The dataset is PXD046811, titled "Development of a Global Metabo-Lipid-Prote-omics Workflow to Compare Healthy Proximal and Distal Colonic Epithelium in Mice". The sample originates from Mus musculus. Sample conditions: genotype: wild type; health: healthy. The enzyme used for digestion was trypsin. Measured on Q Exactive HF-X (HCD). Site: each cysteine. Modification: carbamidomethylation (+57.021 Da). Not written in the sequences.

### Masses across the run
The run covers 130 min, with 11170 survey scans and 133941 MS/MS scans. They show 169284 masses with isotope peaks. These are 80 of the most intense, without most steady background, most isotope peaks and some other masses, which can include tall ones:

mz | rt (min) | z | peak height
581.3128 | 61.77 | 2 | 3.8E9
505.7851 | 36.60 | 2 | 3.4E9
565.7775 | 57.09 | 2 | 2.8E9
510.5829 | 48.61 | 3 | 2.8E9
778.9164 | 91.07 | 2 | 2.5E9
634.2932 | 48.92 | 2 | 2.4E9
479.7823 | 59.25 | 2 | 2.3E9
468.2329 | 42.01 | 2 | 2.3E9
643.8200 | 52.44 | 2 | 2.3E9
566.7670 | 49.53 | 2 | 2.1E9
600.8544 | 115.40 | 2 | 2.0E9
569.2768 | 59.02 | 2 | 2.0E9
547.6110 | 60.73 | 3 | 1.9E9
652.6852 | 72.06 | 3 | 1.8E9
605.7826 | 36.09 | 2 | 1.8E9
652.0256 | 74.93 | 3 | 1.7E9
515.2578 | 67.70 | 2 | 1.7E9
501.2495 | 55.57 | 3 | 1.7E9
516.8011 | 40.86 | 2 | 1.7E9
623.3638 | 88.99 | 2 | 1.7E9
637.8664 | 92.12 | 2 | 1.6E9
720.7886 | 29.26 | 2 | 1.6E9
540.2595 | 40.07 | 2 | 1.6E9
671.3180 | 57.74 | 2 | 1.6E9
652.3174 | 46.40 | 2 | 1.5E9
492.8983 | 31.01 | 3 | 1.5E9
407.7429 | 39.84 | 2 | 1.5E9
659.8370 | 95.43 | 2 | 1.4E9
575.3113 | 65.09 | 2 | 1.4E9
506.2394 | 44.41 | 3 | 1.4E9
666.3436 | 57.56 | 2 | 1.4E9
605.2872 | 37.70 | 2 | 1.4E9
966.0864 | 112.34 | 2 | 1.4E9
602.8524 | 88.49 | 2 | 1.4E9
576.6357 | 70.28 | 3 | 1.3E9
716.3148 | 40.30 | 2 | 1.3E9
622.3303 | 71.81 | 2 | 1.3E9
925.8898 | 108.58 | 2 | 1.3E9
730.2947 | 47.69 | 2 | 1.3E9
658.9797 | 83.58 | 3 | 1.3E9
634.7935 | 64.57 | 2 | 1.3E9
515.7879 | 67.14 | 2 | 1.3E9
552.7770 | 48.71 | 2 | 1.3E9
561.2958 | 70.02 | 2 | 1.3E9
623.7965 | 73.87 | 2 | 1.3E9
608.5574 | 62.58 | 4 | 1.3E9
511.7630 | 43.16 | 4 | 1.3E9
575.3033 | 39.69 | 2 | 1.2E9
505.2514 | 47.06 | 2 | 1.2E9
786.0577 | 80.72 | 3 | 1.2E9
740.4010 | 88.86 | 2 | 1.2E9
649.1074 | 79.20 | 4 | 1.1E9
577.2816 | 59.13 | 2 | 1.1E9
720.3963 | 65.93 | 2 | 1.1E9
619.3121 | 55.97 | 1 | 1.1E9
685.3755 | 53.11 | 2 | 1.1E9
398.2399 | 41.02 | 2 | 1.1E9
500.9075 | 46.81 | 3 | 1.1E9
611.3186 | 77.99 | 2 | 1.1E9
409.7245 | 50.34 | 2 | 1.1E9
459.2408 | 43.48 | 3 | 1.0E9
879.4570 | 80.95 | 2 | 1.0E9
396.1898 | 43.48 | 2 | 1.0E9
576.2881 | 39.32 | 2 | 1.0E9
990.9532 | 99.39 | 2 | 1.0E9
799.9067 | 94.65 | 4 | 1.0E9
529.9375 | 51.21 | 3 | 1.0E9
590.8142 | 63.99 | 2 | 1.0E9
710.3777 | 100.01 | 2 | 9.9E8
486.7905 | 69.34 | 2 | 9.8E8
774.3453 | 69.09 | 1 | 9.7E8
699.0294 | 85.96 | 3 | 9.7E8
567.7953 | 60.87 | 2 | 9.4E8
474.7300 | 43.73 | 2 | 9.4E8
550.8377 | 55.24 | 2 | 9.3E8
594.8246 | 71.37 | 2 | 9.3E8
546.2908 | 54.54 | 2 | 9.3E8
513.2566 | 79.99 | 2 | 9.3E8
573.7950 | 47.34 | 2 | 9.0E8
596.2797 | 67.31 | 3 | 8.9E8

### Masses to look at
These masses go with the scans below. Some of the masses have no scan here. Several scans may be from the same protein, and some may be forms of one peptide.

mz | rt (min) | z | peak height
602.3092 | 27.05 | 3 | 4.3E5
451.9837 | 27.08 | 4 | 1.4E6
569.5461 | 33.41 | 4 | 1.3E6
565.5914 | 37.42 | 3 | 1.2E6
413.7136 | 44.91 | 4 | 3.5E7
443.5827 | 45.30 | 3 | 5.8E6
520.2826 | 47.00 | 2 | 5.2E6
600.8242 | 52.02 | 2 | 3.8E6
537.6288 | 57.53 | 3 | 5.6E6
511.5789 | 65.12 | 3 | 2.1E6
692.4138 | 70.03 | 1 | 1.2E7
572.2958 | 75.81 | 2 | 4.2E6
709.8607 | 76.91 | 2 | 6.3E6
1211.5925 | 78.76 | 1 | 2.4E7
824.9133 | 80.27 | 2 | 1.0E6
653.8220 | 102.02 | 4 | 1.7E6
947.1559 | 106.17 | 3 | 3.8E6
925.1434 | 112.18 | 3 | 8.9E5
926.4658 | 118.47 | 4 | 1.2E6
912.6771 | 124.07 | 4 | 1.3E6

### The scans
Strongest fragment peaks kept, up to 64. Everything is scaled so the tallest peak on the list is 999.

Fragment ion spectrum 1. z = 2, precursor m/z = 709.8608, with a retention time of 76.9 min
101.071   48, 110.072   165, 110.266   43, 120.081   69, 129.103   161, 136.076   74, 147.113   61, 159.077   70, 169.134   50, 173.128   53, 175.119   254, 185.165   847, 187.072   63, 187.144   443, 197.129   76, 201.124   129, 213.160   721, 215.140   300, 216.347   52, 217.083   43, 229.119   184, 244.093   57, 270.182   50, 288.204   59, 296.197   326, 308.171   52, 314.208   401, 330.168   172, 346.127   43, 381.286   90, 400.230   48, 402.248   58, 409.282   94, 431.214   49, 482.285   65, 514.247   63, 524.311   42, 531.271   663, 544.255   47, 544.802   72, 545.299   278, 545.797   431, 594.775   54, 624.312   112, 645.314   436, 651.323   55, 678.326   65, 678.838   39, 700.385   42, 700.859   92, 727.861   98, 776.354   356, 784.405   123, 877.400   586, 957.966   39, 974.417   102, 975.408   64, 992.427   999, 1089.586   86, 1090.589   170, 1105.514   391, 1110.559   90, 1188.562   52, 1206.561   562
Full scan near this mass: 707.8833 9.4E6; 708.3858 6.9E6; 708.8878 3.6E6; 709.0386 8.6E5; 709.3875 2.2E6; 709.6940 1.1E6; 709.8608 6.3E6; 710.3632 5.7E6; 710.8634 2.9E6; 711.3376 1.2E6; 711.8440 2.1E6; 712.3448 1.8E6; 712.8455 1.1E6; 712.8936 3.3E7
Suggested sequence: VLTLDTMNPCVR, 99%
Source protein: Alanine aminotransferase 1 (Gpt, Q8QZR5)
Fragment annotation:
m/z 175.119: y1
m/z 531.271: y4
m/z 645.314: y5
m/z 776.354: y6
m/z 877.400: y7
m/z 992.427: y8
m/z 1105.514: y9
m/z 1206.561: y10
m/z 213.160: b2
m/z 314.208: b3
m/z 514.247: y4-NH3
m/z 974.417: y8-H2O
m/z 975.408: y8-NH3
m/z 544.255: y9-H2O++
m/z 1188.562: y10-H2O
m/z 594.775: y10-H2O++
m/z 651.323: y11-H2O++
m/z 296.197: b3-H2O
m/z 409.282: b4-H2O
m/z 524.311: b5-H2O
m/z 185.165: a2
m/z 700.859: parent-H2O++
m/z 187.144: internal LT-CO
m/z 197.129: internal LT-H2O
m/z 201.124: internal LD-CO
m/z 215.140: internal LT
m/z 217.083: internal DT
m/z 229.119: internal LD
m/z 330.168: internal TLD
m/z 431.214: internal TLDT

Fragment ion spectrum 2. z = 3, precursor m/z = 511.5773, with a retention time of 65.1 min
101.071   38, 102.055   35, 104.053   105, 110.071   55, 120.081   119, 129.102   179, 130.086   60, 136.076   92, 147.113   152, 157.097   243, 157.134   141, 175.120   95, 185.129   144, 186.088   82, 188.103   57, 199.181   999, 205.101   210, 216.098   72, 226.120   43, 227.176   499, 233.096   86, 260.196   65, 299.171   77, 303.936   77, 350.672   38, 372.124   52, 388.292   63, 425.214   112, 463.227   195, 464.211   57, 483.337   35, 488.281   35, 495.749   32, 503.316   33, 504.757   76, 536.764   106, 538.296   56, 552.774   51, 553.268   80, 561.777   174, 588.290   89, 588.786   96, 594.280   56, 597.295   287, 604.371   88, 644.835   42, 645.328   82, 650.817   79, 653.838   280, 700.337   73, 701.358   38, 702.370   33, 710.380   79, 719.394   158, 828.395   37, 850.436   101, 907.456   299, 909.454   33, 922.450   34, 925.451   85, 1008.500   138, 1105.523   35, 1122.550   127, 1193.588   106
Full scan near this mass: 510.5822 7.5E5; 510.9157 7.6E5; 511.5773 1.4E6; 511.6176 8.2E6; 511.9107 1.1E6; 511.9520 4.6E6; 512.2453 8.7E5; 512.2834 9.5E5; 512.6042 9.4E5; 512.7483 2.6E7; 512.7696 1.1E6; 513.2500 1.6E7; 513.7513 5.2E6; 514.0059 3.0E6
Suggested sequence: TMLDFPQHVSSDR, 99%
Source protein: Neurolysin, mitochondrial (Nln, Q91YP2)
Fragment annotation:
m/z 175.120: y1
m/z 464.211: y4
m/z 700.337: y6
m/z 350.672: y6++
m/z 828.395: y7
m/z 925.451: y8
m/z 463.227: y8++
m/z 536.764: y9++
m/z 594.280: y10++
m/z 650.817: y11++
m/z 233.096: b2
m/z 205.101: a2
m/z 101.071: Imm-Q
m/z 104.053: Imm-M
m/z 110.071: Imm-H
m/z 120.081: Imm-F

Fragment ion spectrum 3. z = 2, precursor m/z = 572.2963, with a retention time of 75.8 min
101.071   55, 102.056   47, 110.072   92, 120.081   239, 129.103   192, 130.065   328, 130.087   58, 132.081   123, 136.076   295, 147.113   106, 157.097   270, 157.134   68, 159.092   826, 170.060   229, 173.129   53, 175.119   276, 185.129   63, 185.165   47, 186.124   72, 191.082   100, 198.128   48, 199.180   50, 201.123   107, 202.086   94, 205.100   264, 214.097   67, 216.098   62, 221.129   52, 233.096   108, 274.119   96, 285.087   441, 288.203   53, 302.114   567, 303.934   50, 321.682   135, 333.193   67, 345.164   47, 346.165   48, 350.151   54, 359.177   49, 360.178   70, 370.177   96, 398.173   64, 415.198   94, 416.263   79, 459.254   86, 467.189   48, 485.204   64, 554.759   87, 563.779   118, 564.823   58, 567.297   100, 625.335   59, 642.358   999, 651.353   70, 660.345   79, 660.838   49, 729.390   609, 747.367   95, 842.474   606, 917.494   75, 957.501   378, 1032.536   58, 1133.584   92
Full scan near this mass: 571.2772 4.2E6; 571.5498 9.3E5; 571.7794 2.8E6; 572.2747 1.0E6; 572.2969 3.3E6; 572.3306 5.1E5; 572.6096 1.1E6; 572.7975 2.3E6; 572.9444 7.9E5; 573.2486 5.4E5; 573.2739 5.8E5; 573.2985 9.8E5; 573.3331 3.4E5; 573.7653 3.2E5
Suggested sequence: WDLSPEQIR, 99%
Source protein: Neurolysin, mitochondrial (Nln, Q91YP2)
Fragment annotation:
m/z 175.119: y1
m/z 288.203: y2
m/z 416.263: y3
m/z 642.358: y5
m/z 321.682: y5++
m/z 729.390: y6
m/z 842.474: y7
m/z 957.501: y8
m/z 302.114: b2
m/z 415.198: b3
m/z 625.335: y5-NH3
m/z 274.119: a2
m/z 563.779: parent-NH3++
m/z 173.129: internal LS-CO
m/z 201.123: internal LS
m/z 101.071: Imm-Q
m/z 102.056: Imm-E
m/z 159.092: Imm-W

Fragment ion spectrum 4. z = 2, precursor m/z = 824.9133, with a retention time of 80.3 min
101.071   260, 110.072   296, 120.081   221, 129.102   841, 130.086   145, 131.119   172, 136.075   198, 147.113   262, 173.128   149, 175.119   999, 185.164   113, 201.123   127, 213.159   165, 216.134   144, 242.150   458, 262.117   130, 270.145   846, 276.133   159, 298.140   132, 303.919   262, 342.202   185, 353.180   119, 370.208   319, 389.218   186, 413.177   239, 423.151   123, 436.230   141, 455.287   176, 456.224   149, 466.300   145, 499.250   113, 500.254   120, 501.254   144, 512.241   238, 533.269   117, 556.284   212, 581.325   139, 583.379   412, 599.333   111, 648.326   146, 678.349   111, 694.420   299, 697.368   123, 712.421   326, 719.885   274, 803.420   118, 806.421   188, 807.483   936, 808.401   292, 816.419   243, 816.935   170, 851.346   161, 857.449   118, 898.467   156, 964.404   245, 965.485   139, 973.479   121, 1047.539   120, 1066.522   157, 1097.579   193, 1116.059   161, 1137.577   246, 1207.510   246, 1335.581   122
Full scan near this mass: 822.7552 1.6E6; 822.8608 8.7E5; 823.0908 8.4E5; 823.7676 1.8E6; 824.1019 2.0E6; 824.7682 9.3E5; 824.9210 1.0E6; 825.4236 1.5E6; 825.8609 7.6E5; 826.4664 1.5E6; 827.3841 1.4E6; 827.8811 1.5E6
Suggested sequence: STSHVATFLDDLSQK, 90%
Source protein: Neurolysin, mitochondrial (Nln, Q91YP2)
Fragment annotation:
m/z 147.113: y1
m/z 965.485: y8
m/z 1066.522: y9
m/z 1137.577: y10
m/z 413.177: b4
m/z 512.241: b5
m/z 129.102: y1-H2O
m/z 130.086: y1-NH3
m/z 678.349: y12-H2O++
m/z 101.071: Imm-Q
m/z 110.072: Imm-H
m/z 120.081: Imm-F

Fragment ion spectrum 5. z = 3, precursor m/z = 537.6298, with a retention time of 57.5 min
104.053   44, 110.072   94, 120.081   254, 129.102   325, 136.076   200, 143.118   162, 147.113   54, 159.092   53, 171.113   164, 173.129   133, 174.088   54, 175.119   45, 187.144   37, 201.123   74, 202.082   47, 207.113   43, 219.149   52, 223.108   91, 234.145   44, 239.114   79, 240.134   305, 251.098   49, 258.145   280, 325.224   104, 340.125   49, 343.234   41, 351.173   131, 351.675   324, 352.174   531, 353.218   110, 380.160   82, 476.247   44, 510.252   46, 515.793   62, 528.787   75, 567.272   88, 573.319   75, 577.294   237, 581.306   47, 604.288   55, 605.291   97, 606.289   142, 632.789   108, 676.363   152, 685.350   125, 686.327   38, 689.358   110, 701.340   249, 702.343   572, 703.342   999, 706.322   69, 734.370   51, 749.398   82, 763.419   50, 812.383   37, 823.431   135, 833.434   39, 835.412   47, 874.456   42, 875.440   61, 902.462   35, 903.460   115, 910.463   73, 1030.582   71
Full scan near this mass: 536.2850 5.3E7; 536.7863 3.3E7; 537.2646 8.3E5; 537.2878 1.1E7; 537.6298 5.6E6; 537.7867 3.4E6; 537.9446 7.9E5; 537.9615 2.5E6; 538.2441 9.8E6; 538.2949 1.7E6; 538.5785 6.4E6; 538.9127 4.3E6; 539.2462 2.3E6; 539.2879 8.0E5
Suggested sequence: IKSDHPGISITDLSK, 90%
Source protein: FACT complex subunit SSRP1 (Ssrp1, Q08943)
Fragment annotation:
m/z 147.113: y1
m/z 234.145: y2
m/z 763.419: y7
m/z 1030.582: y10
m/z 515.793: y10++
m/z 685.350: y13++
m/z 749.398: y14++
m/z 581.306: b5
m/z 129.102: y1-H2O
m/z 110.072: Imm-H

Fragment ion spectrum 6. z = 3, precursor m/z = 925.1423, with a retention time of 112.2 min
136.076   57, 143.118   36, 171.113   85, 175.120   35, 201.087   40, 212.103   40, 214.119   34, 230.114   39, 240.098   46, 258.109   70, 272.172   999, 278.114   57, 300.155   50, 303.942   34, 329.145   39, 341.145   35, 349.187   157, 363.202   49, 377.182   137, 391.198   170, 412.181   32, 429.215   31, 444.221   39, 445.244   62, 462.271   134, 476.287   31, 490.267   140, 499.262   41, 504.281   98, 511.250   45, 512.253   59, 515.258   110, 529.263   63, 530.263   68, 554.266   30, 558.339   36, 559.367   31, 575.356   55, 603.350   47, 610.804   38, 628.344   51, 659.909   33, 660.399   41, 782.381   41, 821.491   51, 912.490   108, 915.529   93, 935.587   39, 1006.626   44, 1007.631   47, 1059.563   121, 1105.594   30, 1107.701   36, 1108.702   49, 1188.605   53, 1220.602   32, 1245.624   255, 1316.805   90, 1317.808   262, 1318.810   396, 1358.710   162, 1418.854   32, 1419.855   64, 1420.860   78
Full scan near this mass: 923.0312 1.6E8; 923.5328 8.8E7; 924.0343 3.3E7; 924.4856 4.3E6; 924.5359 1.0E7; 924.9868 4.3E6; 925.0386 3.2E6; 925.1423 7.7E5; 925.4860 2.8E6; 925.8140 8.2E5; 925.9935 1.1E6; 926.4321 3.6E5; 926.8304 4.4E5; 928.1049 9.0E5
Suggested sequence: RDGGIPADPNNIFLSTGASDAIVTMLK, 60%
Source protein: Alanine aminotransferase 1 (Gpt, Q8QZR5), if the peptide is right
Fragment annotation:
m/z 1105.594: y11
m/z 499.262: b5
m/z 782.381: b8
m/z 554.266: b11++
m/z 1220.602: b12
m/z 610.804: b12++
Apparently also in the isolation window: VGGYILGEFGNLIAGDPR/2 at m/z 924.48, with y1 175.120, b3 214.119, y2 272.172, b4 377.182, y4 444.221, b5 490.267, y5 515.258, b6 603.350, y6 628.344, y9 912.490, y10 1059.563, y11 1188.605, y12 1245.624, y13 1358.710

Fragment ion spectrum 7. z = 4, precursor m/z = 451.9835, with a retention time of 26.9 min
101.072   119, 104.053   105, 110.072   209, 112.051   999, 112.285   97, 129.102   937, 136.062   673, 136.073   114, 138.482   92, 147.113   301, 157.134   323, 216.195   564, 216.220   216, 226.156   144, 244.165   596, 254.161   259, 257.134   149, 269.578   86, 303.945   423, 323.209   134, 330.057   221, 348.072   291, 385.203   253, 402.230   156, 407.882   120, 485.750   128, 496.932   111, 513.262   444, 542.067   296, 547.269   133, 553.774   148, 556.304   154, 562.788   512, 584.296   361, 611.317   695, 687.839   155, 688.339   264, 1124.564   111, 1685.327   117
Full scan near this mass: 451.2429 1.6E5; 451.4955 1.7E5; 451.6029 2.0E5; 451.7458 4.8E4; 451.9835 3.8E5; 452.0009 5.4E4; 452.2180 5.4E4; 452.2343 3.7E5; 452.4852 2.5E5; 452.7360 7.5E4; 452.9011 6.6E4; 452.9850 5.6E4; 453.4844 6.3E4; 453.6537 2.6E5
Suggested sequence: RPMQAPPGHDQDSLKK, 90%
Source protein: Golgi-associated PDZ and coiled-coil motif-containing protein (Gopc, Q8BH60)
Fragment annotation:
m/z 147.113: y1
m/z 485.750: y8++
m/z 1124.564: y10
m/z 562.788: y10++
m/z 611.317: y11++
m/z 407.882: y11+++
m/z 254.161: b2
m/z 385.203: b3
m/z 513.262: b4
m/z 257.134: b4++
m/z 584.296: b5
m/z 129.102: y1-H2O
m/z 556.304: a5
m/z 101.072: Imm-Q
m/z 104.053: Imm-M
m/z 110.072: Imm-H

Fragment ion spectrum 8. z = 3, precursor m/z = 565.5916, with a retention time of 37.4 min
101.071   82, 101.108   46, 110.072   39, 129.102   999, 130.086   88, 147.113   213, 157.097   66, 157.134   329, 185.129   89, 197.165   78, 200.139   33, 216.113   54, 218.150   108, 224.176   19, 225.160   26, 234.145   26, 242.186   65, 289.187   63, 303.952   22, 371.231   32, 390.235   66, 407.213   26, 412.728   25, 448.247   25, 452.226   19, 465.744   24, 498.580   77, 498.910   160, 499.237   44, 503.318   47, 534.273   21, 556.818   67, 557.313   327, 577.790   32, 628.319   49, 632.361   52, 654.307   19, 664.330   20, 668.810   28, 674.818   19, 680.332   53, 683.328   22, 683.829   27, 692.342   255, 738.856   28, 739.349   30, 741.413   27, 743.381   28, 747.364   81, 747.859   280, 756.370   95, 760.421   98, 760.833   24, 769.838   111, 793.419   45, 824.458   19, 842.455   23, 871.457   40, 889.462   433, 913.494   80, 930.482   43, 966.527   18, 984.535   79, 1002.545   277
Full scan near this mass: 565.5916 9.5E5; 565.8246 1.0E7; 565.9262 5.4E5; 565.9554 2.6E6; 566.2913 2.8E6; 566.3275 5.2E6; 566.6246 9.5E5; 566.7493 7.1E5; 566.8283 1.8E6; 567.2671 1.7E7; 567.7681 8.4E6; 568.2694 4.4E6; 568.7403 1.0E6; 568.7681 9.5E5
Suggested sequence: GVSDEDTDEEKETLK, 60%
Source protein: Rab GTPase-activating protein 1 (Rabgap1, A2AWA9), if the peptide is right
Fragment annotation:
m/z 147.113: y1
m/z 668.810: y11++
m/z 769.838: y13++
m/z 157.097: b2
m/z 130.086: y1-NH3
m/z 760.833: y13-H2O++
m/z 129.102: a2
m/z 101.108: Imm-K
Apparently also in the isolation window: KIEQELTAAK/2 at m/z 565.82, with y2 218.150, b2 242.186, y3 289.187, b3 371.231, y4 390.235, y5 503.318, y6 632.361, b6 741.413, y7 760.421, y8 889.462, b8 913.494, b9 984.535, y9 1002.545

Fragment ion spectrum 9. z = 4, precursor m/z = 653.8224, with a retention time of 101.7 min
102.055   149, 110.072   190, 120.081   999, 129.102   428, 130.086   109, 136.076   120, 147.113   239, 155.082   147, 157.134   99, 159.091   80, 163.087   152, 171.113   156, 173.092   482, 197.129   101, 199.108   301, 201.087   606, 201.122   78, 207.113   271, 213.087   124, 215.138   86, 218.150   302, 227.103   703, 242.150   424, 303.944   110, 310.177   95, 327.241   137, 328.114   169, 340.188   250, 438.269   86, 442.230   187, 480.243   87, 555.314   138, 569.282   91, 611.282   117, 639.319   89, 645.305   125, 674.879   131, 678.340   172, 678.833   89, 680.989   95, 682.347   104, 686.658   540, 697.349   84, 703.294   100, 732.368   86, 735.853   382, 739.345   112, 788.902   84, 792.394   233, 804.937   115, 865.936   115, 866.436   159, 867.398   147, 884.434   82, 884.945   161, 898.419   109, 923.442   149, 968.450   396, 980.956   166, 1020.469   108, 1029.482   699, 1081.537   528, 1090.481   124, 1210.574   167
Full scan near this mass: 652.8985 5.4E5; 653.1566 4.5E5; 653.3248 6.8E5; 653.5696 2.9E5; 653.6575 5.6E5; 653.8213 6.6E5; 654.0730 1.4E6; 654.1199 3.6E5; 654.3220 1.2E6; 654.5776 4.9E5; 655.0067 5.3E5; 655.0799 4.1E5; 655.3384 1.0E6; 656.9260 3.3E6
Suggested sequence: AELGALPDDFIDSLEKTDEDKYK, 99%
Source protein: Neurolysin, mitochondrial (Nln, Q91YP2)
Fragment annotation:
m/z 147.113: y1
m/z 310.177: y2
m/z 438.269: y3
m/z 682.347: y5
m/z 898.419: y7
m/z 678.340: y11++
m/z 735.853: y12++
m/z 792.394: y13++
m/z 865.936: y14++
m/z 923.442: y15++
m/z 980.956: y16++
m/z 686.658: y17+++
m/z 201.087: b2
m/z 442.230: b5
m/z 555.314: b6
m/z 1029.482: b10
m/z 129.102: y1-H2O
m/z 130.086: y1-NH3
m/z 1020.469: y17-H2O++
m/z 173.092: a2
m/z 171.113: internal LG
m/z 201.122: internal SL
m/z 213.087: internal PD
m/z 242.150: internal LGA
m/z 328.114: internal PDD
m/z 703.294: internal PDDFID
m/z 102.055: Imm-E
m/z 120.081: Imm-F
m/z 136.076: Imm-Y
m/z 866.436: y14++ 13C

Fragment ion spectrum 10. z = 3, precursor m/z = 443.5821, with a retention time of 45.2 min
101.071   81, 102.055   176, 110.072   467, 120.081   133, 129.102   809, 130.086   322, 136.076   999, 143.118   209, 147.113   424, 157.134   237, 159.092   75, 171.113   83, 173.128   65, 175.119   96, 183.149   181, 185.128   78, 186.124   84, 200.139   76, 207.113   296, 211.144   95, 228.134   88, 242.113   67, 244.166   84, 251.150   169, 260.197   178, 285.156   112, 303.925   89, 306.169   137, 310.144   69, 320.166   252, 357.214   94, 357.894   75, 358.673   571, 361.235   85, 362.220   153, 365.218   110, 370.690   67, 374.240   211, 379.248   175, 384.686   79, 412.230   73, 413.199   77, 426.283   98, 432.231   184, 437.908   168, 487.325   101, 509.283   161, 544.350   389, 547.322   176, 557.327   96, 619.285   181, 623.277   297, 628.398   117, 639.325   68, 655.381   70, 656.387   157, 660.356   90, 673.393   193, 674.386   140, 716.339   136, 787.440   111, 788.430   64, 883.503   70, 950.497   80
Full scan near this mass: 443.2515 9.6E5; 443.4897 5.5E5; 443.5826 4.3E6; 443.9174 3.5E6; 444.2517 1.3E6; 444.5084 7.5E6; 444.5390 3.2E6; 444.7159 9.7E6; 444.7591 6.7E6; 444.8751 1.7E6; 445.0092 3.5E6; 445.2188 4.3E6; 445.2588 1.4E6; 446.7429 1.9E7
Suggested sequence: KLHYNEGLNIK, 99%
Source protein: Protein phosphatase inhibitor 2 (Ppp1r2, Q9DCL8)
Fragment annotation:
m/z 147.113: y1
m/z 260.197: y2
m/z 374.240: y3
m/z 487.325: y4
m/z 244.166: y4++
m/z 544.350: y5
m/z 673.393: y6
m/z 787.440: y7
m/z 950.497: y8
m/z 379.248: b3
m/z 129.102: y1-H2O
m/z 130.086: y1-NH3
m/z 357.214: y3-NH3
m/z 655.381: y6-H2O
m/z 361.235: b3-H2O
m/z 362.220: b3-NH3
m/z 639.325: b5-NH3
m/z 320.166: b5-NH3++
m/z 384.686: b6-NH3++
m/z 413.199: b7-NH3++
m/z 437.908: parent-NH3+++
m/z 143.118: internal GL-CO
m/z 171.113: internal GL
m/z 200.139: internal LN-CO
m/z 228.134: internal LN
m/z 251.150: internal LH
m/z 285.156: internal GLN
m/z 102.055: Imm-E
m/z 110.072: Imm-H
m/z 136.076: Imm-Y
Apparently also in the isolation window: RGLVMVKPGSIQPHQK/4 at m/z 444.51, with y3 412.230, b4 426.283, y4 509.283, b5 557.327

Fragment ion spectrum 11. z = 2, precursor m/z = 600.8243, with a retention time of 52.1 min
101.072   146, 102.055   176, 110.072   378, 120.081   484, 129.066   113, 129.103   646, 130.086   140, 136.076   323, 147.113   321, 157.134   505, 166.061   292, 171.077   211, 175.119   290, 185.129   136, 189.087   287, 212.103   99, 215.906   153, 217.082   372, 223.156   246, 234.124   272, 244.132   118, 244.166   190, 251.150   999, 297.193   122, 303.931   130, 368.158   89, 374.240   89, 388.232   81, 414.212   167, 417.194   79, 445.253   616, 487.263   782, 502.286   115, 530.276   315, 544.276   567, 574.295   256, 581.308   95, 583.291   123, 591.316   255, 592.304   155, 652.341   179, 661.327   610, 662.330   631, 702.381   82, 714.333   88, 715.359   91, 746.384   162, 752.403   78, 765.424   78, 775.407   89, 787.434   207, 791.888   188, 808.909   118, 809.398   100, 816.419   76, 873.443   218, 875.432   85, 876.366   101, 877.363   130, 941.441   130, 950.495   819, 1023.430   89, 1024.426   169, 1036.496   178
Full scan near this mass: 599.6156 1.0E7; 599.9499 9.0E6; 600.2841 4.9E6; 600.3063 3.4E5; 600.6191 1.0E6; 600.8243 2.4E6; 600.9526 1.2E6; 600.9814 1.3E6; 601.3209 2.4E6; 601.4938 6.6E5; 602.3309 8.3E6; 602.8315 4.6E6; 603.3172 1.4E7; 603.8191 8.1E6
Relative to scan 10, this peptide measures about 128.09 Da lighter. Shared peaks include scan 10's y1, y3, y7 and y8. Moved by the same mass: scan 10's b3 to 251.150 (b2 here).
Suggested sequence: LHYNEGLNIK, 99%
Source protein: Protein phosphatase inhibitor 2 (Ppp1r2, Q9DCL8)
Fragment annotation:
m/z 147.113: y1
m/z 374.240: y3
m/z 787.434: y7
m/z 950.495: y8
m/z 544.276: y9++
m/z 251.150: b2
m/z 414.212: b3
m/z 714.333: b6
m/z 941.441: b8
m/z 129.103: y1-H2O
m/z 130.086: y1-NH3
m/z 809.398: b7-H2O
m/z 223.156: a2
m/z 592.304: parent-NH3++
m/z 102.055: Imm-E
m/z 110.072: Imm-H
m/z 136.076: Imm-Y

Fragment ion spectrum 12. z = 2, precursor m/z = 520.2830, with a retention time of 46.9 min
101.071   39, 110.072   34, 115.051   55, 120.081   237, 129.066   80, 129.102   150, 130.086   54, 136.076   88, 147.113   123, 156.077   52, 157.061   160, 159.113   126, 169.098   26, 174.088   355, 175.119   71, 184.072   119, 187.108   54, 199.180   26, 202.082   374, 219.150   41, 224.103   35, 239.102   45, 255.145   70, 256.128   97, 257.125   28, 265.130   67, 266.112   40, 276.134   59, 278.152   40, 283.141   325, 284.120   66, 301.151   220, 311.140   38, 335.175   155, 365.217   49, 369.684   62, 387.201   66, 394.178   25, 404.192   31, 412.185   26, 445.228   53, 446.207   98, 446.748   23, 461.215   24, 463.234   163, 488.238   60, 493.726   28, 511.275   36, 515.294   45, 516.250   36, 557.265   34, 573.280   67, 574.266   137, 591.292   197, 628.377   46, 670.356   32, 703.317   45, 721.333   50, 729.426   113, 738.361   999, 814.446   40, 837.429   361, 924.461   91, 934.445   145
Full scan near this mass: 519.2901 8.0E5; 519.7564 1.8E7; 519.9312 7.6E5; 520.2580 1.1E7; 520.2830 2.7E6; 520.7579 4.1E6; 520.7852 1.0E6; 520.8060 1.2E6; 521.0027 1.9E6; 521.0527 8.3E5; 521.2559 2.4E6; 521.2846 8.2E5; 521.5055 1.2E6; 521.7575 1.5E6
Suggested sequence: FYTLKPDR, 99%
Source protein: NmrA-like family domain-containing protein 1 (Nmral1, Q8K2T1)
Fragment annotation:
m/z 175.119: y1
m/z 387.201: y3
m/z 515.294: y4
m/z 628.377: y5
m/z 729.426: y6
m/z 365.217: y6++
m/z 446.748: y7++
m/z 311.140: b2
m/z 412.185: b3
m/z 394.178: b3-H2O
m/z 283.141: a2
m/z 511.275: parent-H2O++
m/z 120.081: Imm-F
m/z 136.076: Imm-Y
Apparently also in the isolation window: NSVFQQGMK/2 at m/z 519.76, with y1 147.113, b2 202.082, y2 278.152, b3 301.151, y3 335.175, y4 463.234, y5 591.292, y6 738.361, y7 837.429, y8 924.461

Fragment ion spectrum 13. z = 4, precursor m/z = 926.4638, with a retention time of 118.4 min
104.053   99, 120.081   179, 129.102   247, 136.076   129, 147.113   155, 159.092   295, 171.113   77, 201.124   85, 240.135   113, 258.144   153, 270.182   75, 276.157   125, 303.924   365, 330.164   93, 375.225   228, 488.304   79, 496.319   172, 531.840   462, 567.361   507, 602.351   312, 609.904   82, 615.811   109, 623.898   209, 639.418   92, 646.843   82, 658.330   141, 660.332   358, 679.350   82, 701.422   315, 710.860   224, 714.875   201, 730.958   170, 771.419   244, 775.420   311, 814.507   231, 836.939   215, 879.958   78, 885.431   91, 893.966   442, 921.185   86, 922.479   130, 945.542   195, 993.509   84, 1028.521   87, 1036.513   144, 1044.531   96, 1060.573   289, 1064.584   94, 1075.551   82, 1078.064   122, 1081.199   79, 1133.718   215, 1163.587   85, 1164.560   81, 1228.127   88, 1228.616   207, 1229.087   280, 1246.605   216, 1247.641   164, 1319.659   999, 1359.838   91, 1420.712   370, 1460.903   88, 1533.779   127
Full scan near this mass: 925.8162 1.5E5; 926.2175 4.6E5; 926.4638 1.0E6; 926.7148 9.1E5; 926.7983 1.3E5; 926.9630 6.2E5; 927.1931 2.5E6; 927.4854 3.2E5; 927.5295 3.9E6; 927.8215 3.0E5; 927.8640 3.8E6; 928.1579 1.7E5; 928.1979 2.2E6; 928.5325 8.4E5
Suggested sequence: KEPEDGRLVQYLLMNPTNDGGQWDMLVNIVEK with an M+1 precursor, 75% / KEPEDGRLVQYLLMNPTNDGGQ[Deamidated]WDMLVNIVEK, 10% / KEPEDGRLVQYLLMNPTN[Deamidated]DGGQWDMLVNIVEK, 10%
Source protein: Bleomycin hydrolase (Blmh, Q8R016)
Fragment annotation for the leading candidate:
m/z 147.113: y1
m/z 276.157: y2
m/z 375.225: y3
m/z 488.304: y4
m/z 602.351: y5
m/z 701.422: y6
m/z 814.507: y7
m/z 945.542: y8
m/z 1060.573: y9
m/z 258.144: b2
m/z 658.330: b11++
m/z 714.875: b12++
m/z 771.419: b13++
m/z 836.939: b14++
m/z 893.966: b15++
m/z 1164.560: b21++
m/z 1228.616: b22++
m/z 129.102: y1-H2O
m/z 679.350: y11-NH3++
m/z 240.135: b2-H2O
m/z 885.431: b15-NH3++
m/z 104.053: Imm-M
m/z 136.076: Imm-Y
m/z 159.092: Imm-W

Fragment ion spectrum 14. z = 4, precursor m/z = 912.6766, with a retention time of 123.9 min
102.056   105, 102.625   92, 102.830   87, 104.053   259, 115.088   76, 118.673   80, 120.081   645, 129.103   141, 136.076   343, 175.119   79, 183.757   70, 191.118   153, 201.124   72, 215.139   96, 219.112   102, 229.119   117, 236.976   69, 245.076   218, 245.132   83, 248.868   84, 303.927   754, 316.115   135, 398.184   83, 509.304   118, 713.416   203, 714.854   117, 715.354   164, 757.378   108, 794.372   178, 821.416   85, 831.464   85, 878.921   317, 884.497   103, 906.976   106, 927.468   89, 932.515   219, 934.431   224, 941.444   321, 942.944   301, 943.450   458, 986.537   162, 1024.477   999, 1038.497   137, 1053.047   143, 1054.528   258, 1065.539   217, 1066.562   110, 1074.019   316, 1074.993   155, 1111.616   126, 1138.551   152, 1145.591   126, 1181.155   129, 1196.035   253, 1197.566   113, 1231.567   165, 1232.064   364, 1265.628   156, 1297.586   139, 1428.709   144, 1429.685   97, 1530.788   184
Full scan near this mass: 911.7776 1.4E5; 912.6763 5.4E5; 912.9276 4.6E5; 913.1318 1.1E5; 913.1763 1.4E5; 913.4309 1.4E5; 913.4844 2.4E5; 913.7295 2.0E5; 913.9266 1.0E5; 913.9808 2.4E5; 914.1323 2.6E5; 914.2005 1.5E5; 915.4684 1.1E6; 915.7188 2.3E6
Suggested sequence: FAFEEGLFLMADEVYQDNVYAEGSQFHSFKK with an M+1 precursor, 99%
Source protein: Alanine aminotransferase 1 (Gpt, Q8QZR5)
Fragment annotation:
m/z 509.304: y4
m/z 1065.539: y9
m/z 1265.628: y11
m/z 1428.709: y12
m/z 714.854: y12++
m/z 821.416: y14++
m/z 878.921: y15++
m/z 942.944: y16++
m/z 1024.477: y17++
m/z 1074.019: y18++
m/z 1138.551: y19++
m/z 1196.035: y20++
m/z 1231.567: y21++
m/z 219.112: b2
m/z 794.372: b7
m/z 941.444: b8
m/z 1054.528: b9
m/z 129.103: y1-H2O
m/z 934.431: y16-NH3++
m/z 191.118: a2
m/z 201.124: internal EV-CO
m/z 229.119: internal EV
m/z 245.076: internal DE
m/z 245.132: internal LM
m/z 316.115: internal EEG
m/z 102.056: Imm-E
m/z 104.053: Imm-M
m/z 120.081: Imm-F
m/z 136.076: Imm-Y
m/z 715.354: y12++ 13C
m/z 943.450: y16++ 13C
m/z 1232.064: y21++ 13C

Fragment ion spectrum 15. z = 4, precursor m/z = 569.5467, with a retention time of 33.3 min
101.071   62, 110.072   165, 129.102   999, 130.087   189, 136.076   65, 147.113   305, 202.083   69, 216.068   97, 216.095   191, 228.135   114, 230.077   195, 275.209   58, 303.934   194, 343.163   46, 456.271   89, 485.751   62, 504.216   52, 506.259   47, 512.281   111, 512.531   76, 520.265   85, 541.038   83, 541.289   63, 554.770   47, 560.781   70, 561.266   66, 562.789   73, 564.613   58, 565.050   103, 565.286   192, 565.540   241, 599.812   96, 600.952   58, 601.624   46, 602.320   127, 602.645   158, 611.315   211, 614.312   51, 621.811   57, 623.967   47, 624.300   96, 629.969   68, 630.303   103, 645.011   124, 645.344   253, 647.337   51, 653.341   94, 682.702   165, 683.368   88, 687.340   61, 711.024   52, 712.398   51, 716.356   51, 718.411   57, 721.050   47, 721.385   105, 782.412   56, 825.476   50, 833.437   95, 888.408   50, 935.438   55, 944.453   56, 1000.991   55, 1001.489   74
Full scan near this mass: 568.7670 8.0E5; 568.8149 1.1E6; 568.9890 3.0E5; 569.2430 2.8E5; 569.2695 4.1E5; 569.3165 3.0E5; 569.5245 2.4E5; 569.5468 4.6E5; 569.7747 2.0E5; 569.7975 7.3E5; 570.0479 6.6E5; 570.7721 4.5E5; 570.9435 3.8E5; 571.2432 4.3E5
Relative to scan 7, the neutral mass is about 470.25 Da heavier. Recurring here: that scan's y1, y8++, y10++ and y11++.
Suggested sequence: NDLKRPMQAPPGHDQDSLKK, 99%
Source protein: Golgi-associated PDZ and coiled-coil motif-containing protein (Gopc, Q8BH60)
Fragment annotation:
m/z 147.113: y1
m/z 275.209: y2
m/z 718.411: y6
m/z 833.437: y7
m/z 485.751: y8++
m/z 562.789: y10++
m/z 611.315: y11++
m/z 645.011: y17+++
m/z 682.702: y18+++
m/z 512.281: y18++++
m/z 721.050: y19+++
m/z 541.038: y19++++
m/z 230.077: b2
m/z 343.163: b3
m/z 653.341: b12++
m/z 600.952: b16+++
m/z 944.453: b17++
m/z 629.969: b17+++
m/z 1000.991: b18++
m/z 129.102: y1-H2O
m/z 130.087: y1-NH3
m/z 935.438: b17-H2O++
m/z 202.083: a2
m/z 565.050: parent-H2O++++
m/z 565.286: parent-NH3++++
m/z 101.071: Imm-Q
m/z 110.072: Imm-H
m/z 512.531: y18++++ 13C
m/z 541.289: y19++++ 13C
m/z 565.540: parent-NH3++++ 13C
m/z 630.303: b17+++ 13C
m/z 645.344: y17+++ 13C
m/z 721.385: y19+++ 13C
m/z 1001.489: b18++ 13C

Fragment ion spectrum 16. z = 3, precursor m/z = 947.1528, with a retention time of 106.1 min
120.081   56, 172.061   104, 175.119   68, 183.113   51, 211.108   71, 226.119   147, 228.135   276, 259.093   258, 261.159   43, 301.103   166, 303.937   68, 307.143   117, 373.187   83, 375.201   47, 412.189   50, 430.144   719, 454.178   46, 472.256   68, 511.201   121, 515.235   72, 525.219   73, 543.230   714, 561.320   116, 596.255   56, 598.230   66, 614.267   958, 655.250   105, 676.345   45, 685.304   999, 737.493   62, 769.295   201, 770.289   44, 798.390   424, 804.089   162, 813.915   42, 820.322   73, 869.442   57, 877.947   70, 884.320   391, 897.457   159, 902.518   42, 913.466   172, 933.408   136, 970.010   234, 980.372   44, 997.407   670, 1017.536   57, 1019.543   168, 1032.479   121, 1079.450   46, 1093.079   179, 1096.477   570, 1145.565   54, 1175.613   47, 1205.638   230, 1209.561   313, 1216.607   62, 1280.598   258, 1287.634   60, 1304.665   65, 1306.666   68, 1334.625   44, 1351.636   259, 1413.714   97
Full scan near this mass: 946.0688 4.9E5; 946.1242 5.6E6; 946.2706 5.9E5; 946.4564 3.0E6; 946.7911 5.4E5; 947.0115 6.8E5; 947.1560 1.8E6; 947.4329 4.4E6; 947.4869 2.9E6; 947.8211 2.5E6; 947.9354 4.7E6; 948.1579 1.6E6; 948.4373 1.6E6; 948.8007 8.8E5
Suggested sequence: LNSDPQFVLAQNVGTTHDLLDICLR, 99%
Source protein: Bleomycin hydrolase (Blmh, Q8R016)
Fragment annotation:
m/z 175.119: y1
m/z 561.320: y4
m/z 676.345: y5
m/z 902.518: y7
m/z 1017.536: y8
m/z 1413.714: y12
m/z 813.915: y14++
m/z 877.947: y15++
m/z 913.466: y16++
m/z 970.010: y17++
m/z 1019.543: y18++
m/z 1093.079: y19++
m/z 1205.638: y21++
m/z 1306.666: y23++
m/z 228.135: b2
m/z 869.442: y15-NH3++
m/z 211.108: b2-NH3
m/z 412.189: b4-H2O
m/z 120.081: Imm-F

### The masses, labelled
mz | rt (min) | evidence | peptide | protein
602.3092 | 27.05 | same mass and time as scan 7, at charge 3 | RPMQAPPGHDQDSLKK | Gopc
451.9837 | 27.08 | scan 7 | RPMQAPPGHDQDSLKK | Gopc
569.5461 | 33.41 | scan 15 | NDLKRPMQAPPGHDQDSLKK | Gopc
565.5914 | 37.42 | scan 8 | GVSDEDTDEEKETLK (uncertain) | Rabgap1, if the peptide is right
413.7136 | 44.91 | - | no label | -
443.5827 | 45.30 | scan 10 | KLHYNEGLNIK | Ppp1r2
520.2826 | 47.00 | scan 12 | FYTLKPDR | Nmral1
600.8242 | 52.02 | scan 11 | LHYNEGLNIK | Ppp1r2
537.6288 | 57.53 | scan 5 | IKSDHPGISITDLSK | Ssrp1
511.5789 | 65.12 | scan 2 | TMLDFPQHVSSDR | Nln
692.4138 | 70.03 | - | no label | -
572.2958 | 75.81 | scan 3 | WDLSPEQIR | Nln
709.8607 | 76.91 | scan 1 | VLTLDTMNPCVR | Gpt
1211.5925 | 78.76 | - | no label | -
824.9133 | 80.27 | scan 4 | STSHVATFLDDLSQK | Nln
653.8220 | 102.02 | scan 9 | AELGALPDDFIDSLEKTDEDKYK | Nln
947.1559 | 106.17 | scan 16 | LNSDPQFVLAQNVGTTHDLLDICLR | Blmh
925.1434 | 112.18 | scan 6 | RDGGIPADPNNIFLSTGASDAIVTMLK (uncertain) | Gpt, if the peptide is right
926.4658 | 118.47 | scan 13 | KEPEDGRLVQYLLMNPTNDGGQWDMLVNIVEK with an M+1 precursor (uncertain) | Blmh
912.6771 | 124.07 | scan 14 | FAFEEGLFLMADEVYQDNVYAEGSQFHSFKK with an M+1 precursor | Gpt

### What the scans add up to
- Scans 1 and 14: 2 peptides of Alanine aminotransferase 1 (Gpt, Q8QZR5). These scans cover residues 20-31 and 261-291 of its 496 residues. Scan 6 may belong here too.
- Scans 2, 3, 4 and 9: 4 peptides of Neurolysin, mitochondrial (Nln, Q91YP2). These scans cover residues 50-58, 104-116, 218-240 and 311-325 of its 704 residues.
- Scans 7 and 15: 2 peptides of Golgi-associated PDZ and coiled-coil motif-containing protein (Gopc, Q8BH60). These scans cover residues 261-280 of its 463 residues.
- Scans 10 and 11: 2 peptides of Protein phosphatase inhibitor 2 (Ppp1r2, Q9DCL8). These scans cover residues 146-156 of its 206 residues.
- Scans 13 and 16: 2 peptides of Bleomycin hydrolase (Blmh, Q8R016). These scans cover residues 18-42 and 125-156 of its 455 residues.